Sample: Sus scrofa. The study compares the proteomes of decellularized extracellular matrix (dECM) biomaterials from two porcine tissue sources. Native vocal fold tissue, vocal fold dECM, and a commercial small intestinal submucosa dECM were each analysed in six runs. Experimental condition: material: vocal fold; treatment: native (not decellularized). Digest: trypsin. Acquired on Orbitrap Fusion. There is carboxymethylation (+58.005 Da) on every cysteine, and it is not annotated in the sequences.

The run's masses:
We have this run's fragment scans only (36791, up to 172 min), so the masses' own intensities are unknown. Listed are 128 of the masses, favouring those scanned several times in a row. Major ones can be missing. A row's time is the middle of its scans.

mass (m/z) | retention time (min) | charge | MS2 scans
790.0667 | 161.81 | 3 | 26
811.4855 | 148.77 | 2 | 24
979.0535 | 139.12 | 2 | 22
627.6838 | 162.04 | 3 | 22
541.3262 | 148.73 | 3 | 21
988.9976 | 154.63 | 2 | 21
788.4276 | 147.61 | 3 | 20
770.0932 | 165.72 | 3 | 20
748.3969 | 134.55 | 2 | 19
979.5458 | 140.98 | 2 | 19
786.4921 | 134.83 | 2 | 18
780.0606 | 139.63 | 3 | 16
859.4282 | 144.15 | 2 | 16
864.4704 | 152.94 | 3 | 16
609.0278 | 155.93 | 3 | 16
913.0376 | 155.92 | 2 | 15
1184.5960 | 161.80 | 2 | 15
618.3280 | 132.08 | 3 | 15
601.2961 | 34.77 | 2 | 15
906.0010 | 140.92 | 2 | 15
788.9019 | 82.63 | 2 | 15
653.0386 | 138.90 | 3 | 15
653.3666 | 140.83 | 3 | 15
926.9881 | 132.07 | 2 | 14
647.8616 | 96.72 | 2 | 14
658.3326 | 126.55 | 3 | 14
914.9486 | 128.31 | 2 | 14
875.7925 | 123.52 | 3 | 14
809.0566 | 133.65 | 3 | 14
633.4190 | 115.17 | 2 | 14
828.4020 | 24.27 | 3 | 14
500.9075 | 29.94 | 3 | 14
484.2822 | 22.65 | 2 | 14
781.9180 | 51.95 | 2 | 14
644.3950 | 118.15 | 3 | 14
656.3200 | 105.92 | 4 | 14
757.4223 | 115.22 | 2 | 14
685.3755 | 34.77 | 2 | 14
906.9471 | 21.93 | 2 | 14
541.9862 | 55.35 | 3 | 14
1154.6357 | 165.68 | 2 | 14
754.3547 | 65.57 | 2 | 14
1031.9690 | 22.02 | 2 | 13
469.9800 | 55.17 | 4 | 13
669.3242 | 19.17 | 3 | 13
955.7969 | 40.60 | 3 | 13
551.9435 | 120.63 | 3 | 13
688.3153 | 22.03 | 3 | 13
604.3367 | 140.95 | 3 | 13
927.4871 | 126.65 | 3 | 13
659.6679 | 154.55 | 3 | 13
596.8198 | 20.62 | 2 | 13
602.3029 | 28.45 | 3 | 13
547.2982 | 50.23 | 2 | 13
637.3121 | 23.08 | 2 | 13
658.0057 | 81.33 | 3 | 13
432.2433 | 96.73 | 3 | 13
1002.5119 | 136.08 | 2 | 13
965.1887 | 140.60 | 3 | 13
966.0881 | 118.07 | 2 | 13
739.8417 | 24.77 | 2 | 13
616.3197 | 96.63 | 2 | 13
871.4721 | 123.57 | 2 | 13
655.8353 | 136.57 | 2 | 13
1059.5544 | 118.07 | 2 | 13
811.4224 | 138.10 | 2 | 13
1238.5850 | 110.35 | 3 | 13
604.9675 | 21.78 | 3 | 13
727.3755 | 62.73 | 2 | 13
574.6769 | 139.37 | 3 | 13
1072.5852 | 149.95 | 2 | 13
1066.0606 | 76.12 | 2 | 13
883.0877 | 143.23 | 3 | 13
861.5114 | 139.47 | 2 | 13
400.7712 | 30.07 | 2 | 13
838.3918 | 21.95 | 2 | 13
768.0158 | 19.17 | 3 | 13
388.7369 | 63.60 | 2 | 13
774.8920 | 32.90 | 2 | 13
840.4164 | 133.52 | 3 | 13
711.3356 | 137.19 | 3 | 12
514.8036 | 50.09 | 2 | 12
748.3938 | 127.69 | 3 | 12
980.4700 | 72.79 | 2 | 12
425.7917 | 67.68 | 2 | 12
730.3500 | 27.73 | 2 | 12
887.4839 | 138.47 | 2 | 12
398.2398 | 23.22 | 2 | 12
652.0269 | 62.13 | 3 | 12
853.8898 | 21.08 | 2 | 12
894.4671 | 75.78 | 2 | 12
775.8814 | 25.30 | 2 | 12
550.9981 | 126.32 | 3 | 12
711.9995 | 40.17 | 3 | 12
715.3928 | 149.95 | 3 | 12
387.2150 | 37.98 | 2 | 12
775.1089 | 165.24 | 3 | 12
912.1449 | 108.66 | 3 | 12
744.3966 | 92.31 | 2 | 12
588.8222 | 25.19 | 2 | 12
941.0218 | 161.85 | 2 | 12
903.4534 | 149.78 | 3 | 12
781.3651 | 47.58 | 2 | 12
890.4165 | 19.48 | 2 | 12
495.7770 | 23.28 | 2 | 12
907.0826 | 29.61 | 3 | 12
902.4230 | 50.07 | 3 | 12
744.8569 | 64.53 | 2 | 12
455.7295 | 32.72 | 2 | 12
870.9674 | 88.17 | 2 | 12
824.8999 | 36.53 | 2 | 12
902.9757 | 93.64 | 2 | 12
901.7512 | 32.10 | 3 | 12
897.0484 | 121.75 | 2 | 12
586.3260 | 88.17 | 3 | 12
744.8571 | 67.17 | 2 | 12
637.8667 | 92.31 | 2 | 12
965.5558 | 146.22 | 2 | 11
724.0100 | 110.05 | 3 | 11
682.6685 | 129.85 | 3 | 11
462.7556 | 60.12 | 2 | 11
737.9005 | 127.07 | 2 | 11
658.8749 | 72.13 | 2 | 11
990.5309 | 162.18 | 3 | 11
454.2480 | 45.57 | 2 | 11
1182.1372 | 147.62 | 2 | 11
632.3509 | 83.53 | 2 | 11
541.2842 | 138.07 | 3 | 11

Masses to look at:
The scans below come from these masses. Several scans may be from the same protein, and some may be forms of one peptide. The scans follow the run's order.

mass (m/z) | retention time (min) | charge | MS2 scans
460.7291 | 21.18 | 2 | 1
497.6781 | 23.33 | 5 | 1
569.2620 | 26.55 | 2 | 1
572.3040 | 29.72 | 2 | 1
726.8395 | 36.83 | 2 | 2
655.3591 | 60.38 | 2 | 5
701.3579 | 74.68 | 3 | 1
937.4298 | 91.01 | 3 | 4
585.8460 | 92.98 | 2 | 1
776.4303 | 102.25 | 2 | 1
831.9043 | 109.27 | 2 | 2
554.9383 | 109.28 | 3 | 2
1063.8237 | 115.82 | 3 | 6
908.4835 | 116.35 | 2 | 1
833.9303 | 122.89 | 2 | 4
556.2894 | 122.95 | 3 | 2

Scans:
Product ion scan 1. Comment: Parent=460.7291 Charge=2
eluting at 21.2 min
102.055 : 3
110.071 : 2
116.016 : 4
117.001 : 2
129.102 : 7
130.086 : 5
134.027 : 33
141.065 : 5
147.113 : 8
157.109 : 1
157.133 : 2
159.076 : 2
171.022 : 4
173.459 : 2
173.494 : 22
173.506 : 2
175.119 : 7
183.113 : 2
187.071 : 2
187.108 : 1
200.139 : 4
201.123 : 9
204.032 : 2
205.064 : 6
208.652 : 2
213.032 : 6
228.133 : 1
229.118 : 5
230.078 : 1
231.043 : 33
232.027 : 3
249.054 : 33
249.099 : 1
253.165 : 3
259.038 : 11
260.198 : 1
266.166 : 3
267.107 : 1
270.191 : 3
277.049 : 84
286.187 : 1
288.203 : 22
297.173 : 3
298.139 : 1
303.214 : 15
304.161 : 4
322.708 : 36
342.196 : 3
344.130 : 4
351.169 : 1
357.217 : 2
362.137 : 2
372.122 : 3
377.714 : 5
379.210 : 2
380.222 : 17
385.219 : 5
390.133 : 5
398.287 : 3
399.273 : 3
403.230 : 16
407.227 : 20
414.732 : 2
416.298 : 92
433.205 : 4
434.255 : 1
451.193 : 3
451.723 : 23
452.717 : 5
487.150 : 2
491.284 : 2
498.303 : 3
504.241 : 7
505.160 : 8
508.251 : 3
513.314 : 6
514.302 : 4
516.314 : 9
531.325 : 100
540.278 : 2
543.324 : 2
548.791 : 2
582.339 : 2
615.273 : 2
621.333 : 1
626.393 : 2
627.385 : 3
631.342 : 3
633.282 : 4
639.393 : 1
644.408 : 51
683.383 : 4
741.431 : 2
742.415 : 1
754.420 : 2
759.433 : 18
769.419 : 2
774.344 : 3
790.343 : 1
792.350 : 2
Call: CDIDIRK
Est. probability: 0.99
Protein: Actin, alpha skeletal muscle (ACTA1, P68137)
Explained peaks:
- 531.325: y4
- 416.298: y3
- 277.049: b2
- 644.408: y5
- 322.708: y5++
- 134.027: a1
- 249.054: a2
- 451.723: parent-H2O++
- 759.433: y6
- 380.222: y6++
- 303.214: y2
- 259.038: b2-H2O
- 201.123: int(DI-CO)
- 505.160: b4
- 147.113: y1
- 129.102: y1-H2O
- 513.314: y4-H2O
- 385.219: int(DIR)
- 229.118: int(DI)
- 130.086: y1-NH3
- 390.133: b3
- 514.302: y4-NH3
- 372.122: b3-H2O
- 498.303: int(IDIR)
- 270.191: int(IR)
- 266.166: y4++
- 627.385: y5-NH3
- 398.287: y3-H2O
- 399.273: y3-NH3
- 774.344: b6
- 487.150: b4-H2O
- 362.137: a3
- 626.393: y5-H2O
- 741.431: y6-H2O
- 742.415: y6-NH3
- 286.187: y2-NH3
Likely interfering peptide: LQHELEEAEER (3+, m/z 461.56): y1 175.119, y2 304.161, b3 379.210, y3 433.205, y4 504.241, b4 508.251, b5 621.333, y5 633.282

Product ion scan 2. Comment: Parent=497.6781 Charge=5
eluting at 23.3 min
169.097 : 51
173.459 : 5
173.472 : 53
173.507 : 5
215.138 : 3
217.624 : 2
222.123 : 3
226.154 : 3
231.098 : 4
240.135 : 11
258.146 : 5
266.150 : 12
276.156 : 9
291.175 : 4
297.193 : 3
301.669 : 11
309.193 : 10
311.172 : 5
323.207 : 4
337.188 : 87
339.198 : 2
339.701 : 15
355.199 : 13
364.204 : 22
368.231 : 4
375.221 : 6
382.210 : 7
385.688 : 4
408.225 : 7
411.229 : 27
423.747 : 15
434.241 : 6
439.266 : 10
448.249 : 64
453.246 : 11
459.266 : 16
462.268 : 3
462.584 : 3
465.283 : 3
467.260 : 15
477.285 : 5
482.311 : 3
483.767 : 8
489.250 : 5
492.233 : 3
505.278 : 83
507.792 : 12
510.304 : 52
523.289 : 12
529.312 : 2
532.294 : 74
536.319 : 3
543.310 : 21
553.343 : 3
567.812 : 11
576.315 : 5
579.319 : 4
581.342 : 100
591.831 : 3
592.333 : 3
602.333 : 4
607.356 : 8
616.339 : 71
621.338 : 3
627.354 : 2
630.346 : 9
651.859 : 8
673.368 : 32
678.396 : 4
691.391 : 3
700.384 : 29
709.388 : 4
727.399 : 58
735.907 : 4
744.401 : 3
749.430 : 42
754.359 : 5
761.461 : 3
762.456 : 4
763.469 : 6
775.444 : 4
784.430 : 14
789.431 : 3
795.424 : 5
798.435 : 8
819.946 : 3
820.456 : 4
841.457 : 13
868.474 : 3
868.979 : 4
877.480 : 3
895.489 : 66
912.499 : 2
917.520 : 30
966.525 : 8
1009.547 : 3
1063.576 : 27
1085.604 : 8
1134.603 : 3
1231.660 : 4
Call: KPAAAAAPAPAPAPAPAPAPAPPKEEK
Est. probability: 0.99
Protein: Myosin light chain 1/3, skeletal muscle isoform (A0A8D0QDI6)
Explained peaks:
- 581.342: b7
- 337.188: int(APAP)
- 505.278: int(PAPAPA)
- 532.294: y10++
- 616.339: y12++
- 895.489: y8
- 448.249: y8++
- 727.399: y6
- 510.304: b6
- 169.097: int(PA)
- 749.430: b9
- 917.520: b11
- 700.384: y14++
- 1063.576: y10
- 411.229: y12+++
- 364.204: y6++
- 543.310: b13++
- 459.266: b11++
- 423.747: b10++
- 339.701: b8++
- 467.260: y14+++
- 784.430: y16++
- 355.199: y10+++
- 523.289: y16+++
- 266.150: int(PAP)
- 507.792: b12++
- 567.812: y11++
- 453.246: int(PAAAAA)
- 240.135: int(PAA)
- 439.266: b5
- 630.346: y5
- 276.156: y2
- 651.859: y13++
- 966.525: y9
- 1085.604: b13
- 483.767: y9++
- 798.435: y7
- 382.210: int(PAAAA)
- 434.241: int(PAPAP)
- 375.221: b9++
- 311.172: int(PAAA)
- 258.146: y2-H2O
- 291.175: b7++
- 735.907: y15++
- 1231.660: y12
- 709.388: y6-H2O
- 579.319: y18+++
- 678.396: b8
- 368.231: b4
- 820.456: y17++ isotope
- 868.979: y18++ isotope
- 323.207: int(PPK)
- 553.343: a7
- 819.946: y17++
- 297.193: b3
- 592.333: b14++ isotope
- 591.831: b14++
- 868.474: y18++
- 877.480: y8-H2O
- 226.154: b2
- 482.311: a6
- 627.354: b15++

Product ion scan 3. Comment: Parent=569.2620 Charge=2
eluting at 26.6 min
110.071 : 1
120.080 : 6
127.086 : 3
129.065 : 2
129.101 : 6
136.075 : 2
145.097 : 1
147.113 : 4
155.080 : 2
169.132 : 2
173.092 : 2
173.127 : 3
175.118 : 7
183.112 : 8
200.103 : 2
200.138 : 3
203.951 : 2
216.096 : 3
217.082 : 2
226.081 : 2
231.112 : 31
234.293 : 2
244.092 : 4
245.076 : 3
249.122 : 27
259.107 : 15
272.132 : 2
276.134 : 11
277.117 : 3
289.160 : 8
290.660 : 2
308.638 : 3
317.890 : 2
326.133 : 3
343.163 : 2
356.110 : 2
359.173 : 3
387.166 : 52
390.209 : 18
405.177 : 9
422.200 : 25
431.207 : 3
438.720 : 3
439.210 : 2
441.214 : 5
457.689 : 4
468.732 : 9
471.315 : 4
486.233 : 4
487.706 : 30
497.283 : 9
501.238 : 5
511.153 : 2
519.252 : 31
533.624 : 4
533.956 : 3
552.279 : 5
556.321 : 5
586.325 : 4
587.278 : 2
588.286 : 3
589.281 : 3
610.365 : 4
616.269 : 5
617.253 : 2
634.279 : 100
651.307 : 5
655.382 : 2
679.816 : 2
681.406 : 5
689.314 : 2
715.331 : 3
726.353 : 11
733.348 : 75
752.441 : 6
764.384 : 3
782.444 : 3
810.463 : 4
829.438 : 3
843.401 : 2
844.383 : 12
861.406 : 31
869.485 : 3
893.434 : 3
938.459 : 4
Call: EFQVDETNR
Est. probability: 0.99
Protein: PZP alpha-2-macroglobulin like (PZP, A0A8D0PV72)
Explained peaks:
- 634.279: y5
- 733.348: y6
- 387.166: b3-H2O
- 861.406: y7
- 519.252: y4
- 249.122: a2
- 422.200: y7-H2O++
- 390.209: y3
- 259.107: b2-H2O
- 844.383: y7-NH3
- 276.134: int(FQ)
- 405.177: b3
- 289.160: y2
- 175.118: y1
- 120.080: immonium F
- 616.269: y5-H2O
- 501.238: y4-H2O
- 486.233: b4-H2O
- 216.096: int(TN)
- 277.117: b2
- 431.207: y7++
- 308.638: y5-H2O++
- 245.076: int(DE)
- 715.331: y6-H2O
- 617.253: y5-NH3
- 843.401: y7-H2O
- 343.163: int(QVD)
- 272.132: y2-NH3
- 217.082: int(DE-CO)

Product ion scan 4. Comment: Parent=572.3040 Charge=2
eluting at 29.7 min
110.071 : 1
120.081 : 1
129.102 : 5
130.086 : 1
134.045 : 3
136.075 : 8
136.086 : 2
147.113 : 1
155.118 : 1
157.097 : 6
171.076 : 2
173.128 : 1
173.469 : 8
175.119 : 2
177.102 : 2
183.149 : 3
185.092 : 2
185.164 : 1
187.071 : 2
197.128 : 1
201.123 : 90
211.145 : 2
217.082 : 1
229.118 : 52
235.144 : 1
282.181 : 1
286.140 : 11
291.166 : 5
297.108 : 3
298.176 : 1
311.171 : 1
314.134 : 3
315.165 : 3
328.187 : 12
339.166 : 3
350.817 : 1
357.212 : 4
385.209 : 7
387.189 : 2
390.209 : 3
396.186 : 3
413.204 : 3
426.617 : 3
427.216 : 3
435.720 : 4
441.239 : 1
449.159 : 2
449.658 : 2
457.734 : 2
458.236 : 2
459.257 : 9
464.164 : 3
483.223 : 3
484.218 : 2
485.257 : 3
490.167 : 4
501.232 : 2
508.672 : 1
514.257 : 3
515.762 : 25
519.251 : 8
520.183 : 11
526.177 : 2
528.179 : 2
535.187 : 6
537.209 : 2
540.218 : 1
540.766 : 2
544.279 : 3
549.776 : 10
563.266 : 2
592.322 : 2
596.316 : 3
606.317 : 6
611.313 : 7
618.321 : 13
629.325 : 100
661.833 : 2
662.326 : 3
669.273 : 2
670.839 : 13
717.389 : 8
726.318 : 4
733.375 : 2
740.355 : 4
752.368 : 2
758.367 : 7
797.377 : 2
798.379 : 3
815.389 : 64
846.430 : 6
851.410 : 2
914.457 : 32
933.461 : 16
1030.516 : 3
Call: LPSEVVEGSAR
Est. probability: 0.90
Protein: a variant or close relative of PZP alpha-2-macroglobulin like (PZP, A0A8D0PV72)
Explained peaks:
- 515.762: y10++
- 933.461: y9
- 618.321: y6
- 519.251: y5
- 717.389: y7
- 846.430: y8
- 183.149: a2
- 1030.516: y10
- 427.216: b4
- 390.209: y4
- 211.145: b2
- 458.236: y9-H2O++
- 175.119: y1
- 298.176: b3

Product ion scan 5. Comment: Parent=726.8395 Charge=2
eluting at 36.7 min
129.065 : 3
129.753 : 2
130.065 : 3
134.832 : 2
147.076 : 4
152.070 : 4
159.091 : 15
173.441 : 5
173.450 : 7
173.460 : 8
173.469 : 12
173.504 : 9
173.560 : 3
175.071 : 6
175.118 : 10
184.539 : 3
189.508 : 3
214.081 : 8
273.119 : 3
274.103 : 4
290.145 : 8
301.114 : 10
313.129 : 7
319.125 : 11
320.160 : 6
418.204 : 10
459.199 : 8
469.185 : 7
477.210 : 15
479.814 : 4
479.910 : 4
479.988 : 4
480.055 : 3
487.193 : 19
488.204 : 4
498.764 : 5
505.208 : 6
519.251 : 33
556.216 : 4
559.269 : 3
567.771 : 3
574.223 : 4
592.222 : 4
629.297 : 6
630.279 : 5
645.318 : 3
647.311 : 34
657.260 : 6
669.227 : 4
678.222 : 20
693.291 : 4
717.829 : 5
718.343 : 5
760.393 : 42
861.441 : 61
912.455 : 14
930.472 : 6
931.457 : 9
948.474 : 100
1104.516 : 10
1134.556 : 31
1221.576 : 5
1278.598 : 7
Call: SSGSWSTLQTQDR
Est. probability: 0.99
Protein: Complement factor B (CFB, Q03710)
Explained peaks:
- 948.474: y8
- 861.441: y7
- 760.393: y6
- 647.311: y5
- 519.251: y4
- 1134.556: y9
- 487.193: b5-H2O
- 159.091: immonium W
- 477.210: a5
- 319.125: b4
- 175.118: y1
- 418.204: y3
- 301.114: b4-H2O
- 931.457: y8-NH3
- 290.145: y2
- 214.081: b3-H2O
- 1278.598: y11
- 505.208: b5
- 629.297: y5-H2O
- 175.071: b2
- 930.472: y8-H2O
- 630.279: y5-NH3
- 717.829: parent-H2O++
- 1221.576: y10
- 693.291: b7
- 574.223: b6-H2O
- 147.076: a2
- 559.269: y9-NH3++
- 273.119: y2-NH3

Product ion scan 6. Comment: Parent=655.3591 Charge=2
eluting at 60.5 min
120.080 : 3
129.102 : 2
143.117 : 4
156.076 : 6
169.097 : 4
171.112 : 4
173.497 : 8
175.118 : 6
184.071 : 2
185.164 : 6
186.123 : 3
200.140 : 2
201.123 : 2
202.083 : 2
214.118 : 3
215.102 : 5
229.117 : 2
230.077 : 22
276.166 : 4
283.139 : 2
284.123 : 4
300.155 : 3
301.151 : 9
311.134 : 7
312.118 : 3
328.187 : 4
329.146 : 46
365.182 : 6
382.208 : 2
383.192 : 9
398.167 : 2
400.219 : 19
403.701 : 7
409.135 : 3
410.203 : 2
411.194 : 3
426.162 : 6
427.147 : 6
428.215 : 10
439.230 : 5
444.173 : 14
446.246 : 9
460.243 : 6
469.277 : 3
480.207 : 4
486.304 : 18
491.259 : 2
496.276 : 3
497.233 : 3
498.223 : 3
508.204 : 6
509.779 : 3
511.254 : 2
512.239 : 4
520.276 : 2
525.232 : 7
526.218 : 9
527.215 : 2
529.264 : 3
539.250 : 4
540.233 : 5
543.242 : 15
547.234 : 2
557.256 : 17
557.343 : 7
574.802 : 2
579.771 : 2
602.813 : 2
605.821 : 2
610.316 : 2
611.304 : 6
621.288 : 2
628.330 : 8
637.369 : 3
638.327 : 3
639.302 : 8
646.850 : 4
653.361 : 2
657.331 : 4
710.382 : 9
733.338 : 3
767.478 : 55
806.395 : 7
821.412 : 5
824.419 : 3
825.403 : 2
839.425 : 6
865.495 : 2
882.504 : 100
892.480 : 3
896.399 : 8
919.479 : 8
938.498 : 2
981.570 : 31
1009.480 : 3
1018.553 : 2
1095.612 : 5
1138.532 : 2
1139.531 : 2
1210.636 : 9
Call: VN[+0.9840]NVDLPAPITR
Est. probability: 0.99
Protein: IgG heavy chain (IGHG, L8B0U3)
Explained peaks:
- 882.504: y8
- 767.478: y7
- 329.146: b3
- 981.570: y9
- 230.077: int(N[+0.9840]N)
- 400.219: a4
- 486.304: y4
- 543.242: b5
- 444.173: int(N[+0.9840]NVD)
- 428.215: b4
- 301.151: a3
- 526.218: b5-NH3
- 1210.636: y11
- 639.302: b6-NH3
- 557.343: y5
- 525.232: b5-H2O
- 311.134: b3-H2O
- 806.395: b8-H2O
- 175.118: y1
- 1095.612: y10
- 215.102: b2
- 169.097: int(PA)
- 646.850: parent-NH3++
- 328.187: int(VDL)
- 276.166: y2
- 411.194: b4-NH3
- 824.419: b8
- 637.369: y6-NH3
- 312.118: b3-NH3
- 469.277: y4-NH3
- 214.118: int(NV)
- 186.123: int(NV-CO)
- 201.123: int(DL-CO)
- 202.083: int(N[+0.9840]N-CO)
- 410.203: b4-H2O
- 229.117: int(DL)
- 605.821: y11++

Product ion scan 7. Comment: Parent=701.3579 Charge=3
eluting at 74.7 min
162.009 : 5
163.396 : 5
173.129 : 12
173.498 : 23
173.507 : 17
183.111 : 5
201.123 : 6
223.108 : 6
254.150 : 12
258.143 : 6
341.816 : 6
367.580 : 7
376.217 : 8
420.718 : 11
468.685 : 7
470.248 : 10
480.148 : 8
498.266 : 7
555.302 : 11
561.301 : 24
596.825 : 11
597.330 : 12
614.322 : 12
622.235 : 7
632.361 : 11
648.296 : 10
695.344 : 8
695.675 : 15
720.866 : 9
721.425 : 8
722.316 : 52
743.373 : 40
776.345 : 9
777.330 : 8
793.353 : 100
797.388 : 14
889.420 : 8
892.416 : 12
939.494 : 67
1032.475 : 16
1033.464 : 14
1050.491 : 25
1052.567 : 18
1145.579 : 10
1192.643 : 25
Call: SYIHLEPVIGTVACGQTQK
Est. probability: 0.99
Protein: PZP alpha-2-macroglobulin like (PZP, A0A8D0PV72)
Explained peaks:
- 793.353: y7
- 939.494: b8
- 722.316: y6
- 743.373: b6
- 1192.643: b11-H2O
- 1050.491: y10
- 561.301: y5
- 1052.567: b9
- 1032.475: y10-H2O
- 695.675: parent-NH3+++
- 1033.464: y10-NH3
- 597.330: b11-H2O++ isotope
- 892.416: y8
- 173.129: int(TV-CO)
- 614.322: b5
- 420.718: b7++
- 555.302: b10++
- 596.825: b11-H2O++
- 470.248: b8++
- 1145.579: y11-H2O
- 695.344: parent-H2O+++
- 376.217: y3
- 258.143: y2-NH3
- 201.123: int(TV)
- 223.108: a2
- 183.111: int(TV-H2O)

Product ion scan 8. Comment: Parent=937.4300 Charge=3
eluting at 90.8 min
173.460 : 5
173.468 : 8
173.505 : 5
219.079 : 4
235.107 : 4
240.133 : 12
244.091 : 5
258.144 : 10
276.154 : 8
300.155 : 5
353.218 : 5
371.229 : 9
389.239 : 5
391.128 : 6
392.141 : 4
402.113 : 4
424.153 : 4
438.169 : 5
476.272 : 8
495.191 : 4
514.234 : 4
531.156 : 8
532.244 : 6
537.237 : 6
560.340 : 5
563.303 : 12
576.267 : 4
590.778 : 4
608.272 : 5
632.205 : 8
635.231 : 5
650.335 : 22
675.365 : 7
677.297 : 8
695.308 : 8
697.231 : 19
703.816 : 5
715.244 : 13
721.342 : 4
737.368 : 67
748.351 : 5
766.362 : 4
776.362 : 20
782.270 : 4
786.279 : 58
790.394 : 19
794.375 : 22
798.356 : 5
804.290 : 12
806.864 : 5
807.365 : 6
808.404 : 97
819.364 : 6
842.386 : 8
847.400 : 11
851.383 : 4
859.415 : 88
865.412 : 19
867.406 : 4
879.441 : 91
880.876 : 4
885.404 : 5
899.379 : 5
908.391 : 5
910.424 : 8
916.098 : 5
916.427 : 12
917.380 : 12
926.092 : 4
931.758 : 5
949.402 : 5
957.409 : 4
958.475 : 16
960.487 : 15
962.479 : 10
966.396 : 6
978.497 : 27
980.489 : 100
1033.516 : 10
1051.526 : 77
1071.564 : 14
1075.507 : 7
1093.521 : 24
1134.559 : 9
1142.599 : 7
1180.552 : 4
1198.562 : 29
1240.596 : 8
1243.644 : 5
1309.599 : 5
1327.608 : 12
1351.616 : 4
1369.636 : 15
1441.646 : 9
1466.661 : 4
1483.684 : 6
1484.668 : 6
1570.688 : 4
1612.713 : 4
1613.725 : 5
Call: EKLCYVALDFENEM[+15.9949]ATAASSSSLEK
Est. probability: 0.99
Protein: Actin, alpha skeletal muscle (ACTA1, P68137)
Explained peaks:
- 980.489: y10
- 808.404: y8
- 879.441: y9
- 1051.526: y11
- 737.368: y7
- 1198.562: y12
- 978.497: b8
- 1093.521: b9
- 794.375: b6
- 650.335: y6
- 776.362: b6-H2O
- 865.412: b7
- 790.394: y8-H2O
- 1369.636: b11
- 960.487: b8-H2O
- 563.303: y5
- 1327.608: y13
- 240.133: b2-H2O
- 916.427: parent-CH4SO+++ isotope
- 847.400: b7-H2O
- 962.479: y10-H2O
- 258.144: b2
- 1033.516: y11-H2O
- 1441.646: y14
- 371.229: b3
- 1134.559: y12-CH4SO
- 276.154: y2
- 476.272: y4
- 1240.596: b10
- 695.308: b5
- 677.297: b5-H2O
- 1075.507: b9-H2O
- 807.365: b13++ isotope
- 537.237: int(LCYV)
- 391.128: int(NEM[+15.9949])
- 1483.684: b12
- 532.244: b4
- 353.218: b3-H2O
- 244.091: int(EN)
- 300.155: int(ALD)
- 438.169: int(LCY)
- 806.864: b13++
- 1309.599: y13-H2O
- 1613.725: b13 isotope
- 931.758: parent-NH3+++
- 908.391: y17-NH3++
- 798.356: b13-NH3++
- 916.098: parent-CH4SO+++
- 389.239: y3
- 1612.713: b13
- 957.409: b16-H2O++
- 1466.661: b12-NH3
- 219.079: int(M[+15.9949]A)
- 1570.688: y15
- 424.153: int(CYV)
- 495.191: int(CYVA)
- 514.234: b4-H2O
- 590.778: y12-H2O++
- 1180.552: y12-H2O
- 1351.616: b11-H2O

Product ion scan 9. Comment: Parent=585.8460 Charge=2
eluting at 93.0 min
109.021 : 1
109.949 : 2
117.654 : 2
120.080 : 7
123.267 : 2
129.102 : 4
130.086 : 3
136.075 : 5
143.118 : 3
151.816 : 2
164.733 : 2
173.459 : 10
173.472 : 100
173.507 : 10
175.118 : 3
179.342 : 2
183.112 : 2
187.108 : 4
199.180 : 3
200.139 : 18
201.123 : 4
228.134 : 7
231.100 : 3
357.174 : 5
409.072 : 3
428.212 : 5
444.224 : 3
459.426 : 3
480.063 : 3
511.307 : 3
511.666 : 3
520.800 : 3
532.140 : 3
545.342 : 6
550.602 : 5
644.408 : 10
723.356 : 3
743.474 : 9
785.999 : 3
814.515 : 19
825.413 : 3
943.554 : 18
Call: NLEAVVTGLVR
Est. probability: 0.99
Protein: Malonate--CoA ligase ACSF3, mitochondrial (ACSF3, A0A286ZYB0)
Explained peaks:
- 814.515: y8
- 200.139: a2
- 943.554: y9
- 644.408: y6
- 743.474: y7
- 228.134: b2
- 545.342: y5
- 357.174: b3
- 428.212: b4
- 175.118: y1

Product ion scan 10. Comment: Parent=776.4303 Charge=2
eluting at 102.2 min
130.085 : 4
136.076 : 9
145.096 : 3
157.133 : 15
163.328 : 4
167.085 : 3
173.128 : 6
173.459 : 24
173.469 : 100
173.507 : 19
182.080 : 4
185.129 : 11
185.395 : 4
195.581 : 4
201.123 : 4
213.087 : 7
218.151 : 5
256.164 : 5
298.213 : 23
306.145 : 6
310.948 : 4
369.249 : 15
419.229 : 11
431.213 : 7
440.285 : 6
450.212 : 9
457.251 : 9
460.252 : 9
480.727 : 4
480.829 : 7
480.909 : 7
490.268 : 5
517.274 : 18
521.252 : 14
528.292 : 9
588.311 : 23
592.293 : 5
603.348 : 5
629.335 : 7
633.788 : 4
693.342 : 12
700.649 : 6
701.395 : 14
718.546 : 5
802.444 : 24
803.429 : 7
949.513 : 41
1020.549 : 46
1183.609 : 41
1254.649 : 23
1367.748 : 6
Call: ALLAYAFTLAGNQAK
Est. probability: 0.99
Protein: PZP alpha-2-macroglobulin like (PZP, A0A8D0PV72)
Explained peaks:
- 1020.549: y10
- 1183.609: y11
- 949.513: y9
- 802.444: y8
- 588.311: y6
- 298.213: b3
- 1254.649: y12
- 517.274: y5
- 369.249: b4
- 157.133: a2
- 701.395: y7
- 185.129: b2
- 419.229: int(LAYA)
- 460.252: y4
- 136.076: immonium Y
- 306.145: int(AYA)
- 603.348: b6
- 218.151: y2
- 201.123: y2-NH3
- 130.085: y1-NH3

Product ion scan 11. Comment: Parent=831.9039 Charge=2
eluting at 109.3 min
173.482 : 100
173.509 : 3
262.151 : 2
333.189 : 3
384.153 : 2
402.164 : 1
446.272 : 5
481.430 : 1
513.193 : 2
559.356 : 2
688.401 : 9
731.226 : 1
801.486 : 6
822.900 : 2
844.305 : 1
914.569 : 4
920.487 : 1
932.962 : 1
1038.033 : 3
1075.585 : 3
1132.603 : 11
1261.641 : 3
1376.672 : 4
Call: GAGTDEGCLIEILASR
Est. probability: 0.99
Protein: Annexin A4 (ANXA4, P08132)
Explained peaks:
- 1132.603: y10
- 688.401: y6
- 801.486: y7
- 446.272: y4
- 1376.672: y12
- 914.569: y8
- 1075.585: y9
- 1261.641: y11
- 333.189: y3
- 559.356: y5
- 513.193: b6-H2O
- 822.900: parent-H2O++
- 262.151: y2
- 384.153: b5-H2O
- 731.226: b8-H2O
- 402.164: b5
- 844.305: b9-H2O

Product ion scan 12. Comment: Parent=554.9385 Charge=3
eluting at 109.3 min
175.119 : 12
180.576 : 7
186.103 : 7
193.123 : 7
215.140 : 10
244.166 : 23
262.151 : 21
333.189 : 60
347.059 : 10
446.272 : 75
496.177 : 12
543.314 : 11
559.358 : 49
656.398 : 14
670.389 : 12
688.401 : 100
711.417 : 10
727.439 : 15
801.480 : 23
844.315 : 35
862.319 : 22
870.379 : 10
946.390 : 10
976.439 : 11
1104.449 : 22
Same neutral mass as scan 11, in a different charge state and at about the same time. Shared peaks include that scan's y2, y3, y4, y5, y6 and y7.
Call: GAGTDEGCLIEILASR
Est. probability: 0.90
Protein: Annexin A4 (ANXA4, P08132)
Explained peaks:
- 688.401: y6
- 446.272: y4
- 333.189: y3
- 559.358: y5
- 844.315: b9-H2O
- 801.480: y7
- 862.319: b9
- 1104.449: b11
- 262.151: y2
- 175.119: y1
- 670.389: y6-H2O

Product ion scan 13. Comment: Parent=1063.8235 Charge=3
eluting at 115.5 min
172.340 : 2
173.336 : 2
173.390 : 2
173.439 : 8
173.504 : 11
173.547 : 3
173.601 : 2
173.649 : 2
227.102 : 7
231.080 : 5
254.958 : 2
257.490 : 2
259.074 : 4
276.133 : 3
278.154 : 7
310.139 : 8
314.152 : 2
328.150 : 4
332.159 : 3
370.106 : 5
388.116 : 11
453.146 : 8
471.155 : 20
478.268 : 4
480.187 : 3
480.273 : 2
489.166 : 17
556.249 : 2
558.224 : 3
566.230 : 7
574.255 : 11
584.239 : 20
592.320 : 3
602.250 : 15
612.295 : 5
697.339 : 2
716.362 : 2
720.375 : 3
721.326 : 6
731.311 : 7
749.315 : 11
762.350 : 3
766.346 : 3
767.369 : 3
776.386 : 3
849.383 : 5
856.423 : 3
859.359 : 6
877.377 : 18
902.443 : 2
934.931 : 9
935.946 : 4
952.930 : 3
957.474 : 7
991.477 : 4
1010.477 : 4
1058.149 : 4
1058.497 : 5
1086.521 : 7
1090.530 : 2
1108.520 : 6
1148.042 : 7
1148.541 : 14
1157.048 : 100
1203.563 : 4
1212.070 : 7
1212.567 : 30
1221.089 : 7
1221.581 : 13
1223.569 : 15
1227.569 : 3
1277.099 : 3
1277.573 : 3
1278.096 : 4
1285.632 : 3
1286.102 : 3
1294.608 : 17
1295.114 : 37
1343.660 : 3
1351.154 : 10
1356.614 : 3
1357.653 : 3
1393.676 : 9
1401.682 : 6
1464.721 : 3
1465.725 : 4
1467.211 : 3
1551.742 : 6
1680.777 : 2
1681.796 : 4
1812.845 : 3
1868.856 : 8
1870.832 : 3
Call: CPETLFQPSFIGMESAGIHETTYNSIMK
Est. probability: 0.99
Protein: Actin, alpha skeletal muscle (ACTA1, P68137)
Explained peaks:
- 1157.048: y21++
- 1295.114: y23++ isotope
- 1212.567: y22-NH3++
- 471.155: b4-H2O
- 584.239: b5-H2O
- 877.377: b7
- 489.166: b4
- 1294.608: y23++
- 602.250: b5
- 1223.569: y10
- 1148.541: y21-NH3++
- 1221.581: y22++ isotope
- 574.255: a5
- 388.116: b3
- 749.315: b6
- 1351.154: y24++
- 934.931: y17++
- 1393.676: y12
- 1868.856: y17
- 310.139: int(PET-H2O)
- 278.154: y2
- 1221.089: y22++
- 227.102: int(PE)
- 1212.070: y22-H2O++
- 731.311: b6-H2O
- 1148.042: y21-H2O++
- 957.474: y8
- 1086.521: y9
- 1401.682: y25++
- 1551.742: y14
- 721.326: a6
- 1108.520: y20++
- 859.359: b7-H2O
- 849.383: a7
- 612.295: y10++
- 370.106: b3-H2O
- 231.080: a2
- 991.477: y18++
- 328.150: int(PET)
- 478.268: y4
- 1465.725: y13 isotope
- 259.074: b2
- 1058.149: parent-NH3+++
- 1464.721: y13
- 856.423: y7
- 767.369: y14-H2O++
- 1286.102: y23-NH3++
- 276.133: int(FQ)
- 1356.614: b24++
- 776.386: y14++
- 592.320: y5
- 332.159: int(PSF)
- 1680.777: y15
- 697.339: y12++
- 716.362: int(PETLFQ)
- 314.152: int(PSF-H2O)

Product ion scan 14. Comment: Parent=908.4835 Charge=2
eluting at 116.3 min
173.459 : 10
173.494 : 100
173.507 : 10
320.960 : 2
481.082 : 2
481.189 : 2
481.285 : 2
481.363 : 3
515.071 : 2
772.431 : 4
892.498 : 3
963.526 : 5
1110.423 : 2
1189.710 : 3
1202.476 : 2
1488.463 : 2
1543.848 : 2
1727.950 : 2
Call: GSQPAGELLASFELIQR
Est. probability: 0.90
Protein: Dysferlin (A0A8D0WS70)
Explained peaks:
- 963.526: y8
- 772.431: y14++
- 892.498: y7
- 1189.710: y10
- 1543.848: y14

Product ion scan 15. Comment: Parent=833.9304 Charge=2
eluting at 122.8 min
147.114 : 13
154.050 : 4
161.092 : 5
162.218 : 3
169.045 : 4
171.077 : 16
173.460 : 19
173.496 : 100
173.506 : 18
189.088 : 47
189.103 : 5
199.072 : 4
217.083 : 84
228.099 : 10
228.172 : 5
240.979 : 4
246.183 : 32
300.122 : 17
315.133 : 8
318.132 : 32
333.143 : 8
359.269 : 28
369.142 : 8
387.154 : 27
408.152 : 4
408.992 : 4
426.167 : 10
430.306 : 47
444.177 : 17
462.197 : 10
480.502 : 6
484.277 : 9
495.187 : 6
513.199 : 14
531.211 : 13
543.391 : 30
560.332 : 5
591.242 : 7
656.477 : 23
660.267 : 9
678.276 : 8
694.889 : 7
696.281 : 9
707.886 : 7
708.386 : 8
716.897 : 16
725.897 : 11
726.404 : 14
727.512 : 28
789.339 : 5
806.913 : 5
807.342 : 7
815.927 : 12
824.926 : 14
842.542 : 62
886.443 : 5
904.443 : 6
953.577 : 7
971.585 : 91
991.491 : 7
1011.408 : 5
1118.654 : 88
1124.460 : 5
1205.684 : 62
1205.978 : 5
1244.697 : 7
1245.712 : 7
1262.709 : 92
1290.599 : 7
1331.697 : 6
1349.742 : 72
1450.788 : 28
Call: SETSGSFEDALLAIVK
Est. probability: 0.99
Protein: Annexin A4 (ANXA4, P08132)
Explained peaks:
- 1262.709: y12
- 971.585: y9
- 1118.654: y10
- 217.083: b2
- 1349.742: y13
- 842.542: y8
- 1205.684: y11
- 430.306: y4
- 189.088: a2
- 318.132: b3
- 246.183: y2
- 543.391: y5
- 359.269: y3
- 727.512: y7
- 1450.788: y14
- 387.154: b4-H2O
- 656.477: y6
- 444.177: b5-H2O
- 300.122: b3-H2O
- 716.897: y14-H2O++
- 726.404: y14++ isotope
- 824.926: parent-H2O++
- 531.211: b6-H2O
- 147.114: y1
- 725.897: y14++
- 333.143: int(TSGS)
- 678.276: b7-H2O
- 953.577: y9-H2O
- 1244.697: y12-H2O
- 1290.599: b13-H2O
- 228.172: y2-H2O
- 199.072: b2-H2O

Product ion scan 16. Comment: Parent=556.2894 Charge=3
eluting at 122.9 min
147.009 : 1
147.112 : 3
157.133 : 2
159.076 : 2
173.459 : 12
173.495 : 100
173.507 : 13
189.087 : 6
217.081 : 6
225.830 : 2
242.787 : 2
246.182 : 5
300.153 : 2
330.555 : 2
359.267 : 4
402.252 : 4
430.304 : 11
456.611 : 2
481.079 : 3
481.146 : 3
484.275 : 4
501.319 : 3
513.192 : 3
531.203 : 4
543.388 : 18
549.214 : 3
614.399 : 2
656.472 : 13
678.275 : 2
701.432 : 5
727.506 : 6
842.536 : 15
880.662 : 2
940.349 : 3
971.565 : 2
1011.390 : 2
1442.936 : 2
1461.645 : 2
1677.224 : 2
The same neutral mass as scan 15, in a different charge state and at about the same time. Shared peaks include scan 15's y2, y3, y4, y5, y6, y7, y8 and y9.
Call: SETSGSFEDALLAIVK
Est. probability: 0.99
Protein: Annexin A4 (ANXA4, P08132)
Explained peaks:
- 543.388: y5
- 842.536: y8
- 656.472: y6
- 430.304: y4
- 727.506: y7
- 189.087: a2
- 217.081: b2
- 246.182: y2
- 359.267: y3
- 531.203: b6-H2O
- 147.112: y1
- 549.214: b6
- 940.349: b9
- 1011.390: b10
- 971.565: y9
- 678.275: b7-H2O
- 300.153: int(DAL)

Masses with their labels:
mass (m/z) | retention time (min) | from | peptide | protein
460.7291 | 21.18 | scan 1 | CDIDIRK | ACTA1
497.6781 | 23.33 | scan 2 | KPAAAAAPAPAPAPAPAPAPAPPKEEK | Myosin light chain 1/3, skeletal muscle isoform (A0A8D0QDI6)
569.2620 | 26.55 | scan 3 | EFQVDETNR | PZP
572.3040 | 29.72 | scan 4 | LPSEVVEGSAR | a variant or close relative of PZP
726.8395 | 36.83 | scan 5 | SSGSWSTLQTQDR | CFB
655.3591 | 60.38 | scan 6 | VN[+0.9840]NVDLPAPITR | IGHG
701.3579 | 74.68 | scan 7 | SYIHLEPVIGTVACGQTQK | PZP
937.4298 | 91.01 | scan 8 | EKLCYVALDFENEM[+15.9949]ATAASSSSLEK | ACTA1
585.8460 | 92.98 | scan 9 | NLEAVVTGLVR | ACSF3
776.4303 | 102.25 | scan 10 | ALLAYAFTLAGNQAK | PZP
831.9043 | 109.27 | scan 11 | GAGTDEGCLIEILASR | ANXA4
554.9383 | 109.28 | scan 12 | GAGTDEGCLIEILASR | ANXA4
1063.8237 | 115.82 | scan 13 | CPETLFQPSFIGMESAGIHETTYNSIMK | ACTA1
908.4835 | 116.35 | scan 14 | GSQPAGELLASFELIQR | Dysferlin (A0A8D0WS70)
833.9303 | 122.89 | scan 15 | SETSGSFEDALLAIVK | ANXA4
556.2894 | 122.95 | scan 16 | SETSGSFEDALLAIVK | ANXA4

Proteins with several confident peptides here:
- Scans 1, 8 and 13: 3 peptides of Actin, alpha skeletal muscle (ACTA1, P68137). These scans cover residues 216-240 and 259-293 of its 377 residues.
- Scans 3, 4, 7 and 10: 4 peptides of PZP alpha-2-macroglobulin like (PZP, A0A8D0PV72) or of its close relatives.
- Scans 11, 12, 15 and 16: 2 peptides of Annexin A4 (ANXA4, P08132). These scans cover residues 101-116 and 226-241 of its 319 residues.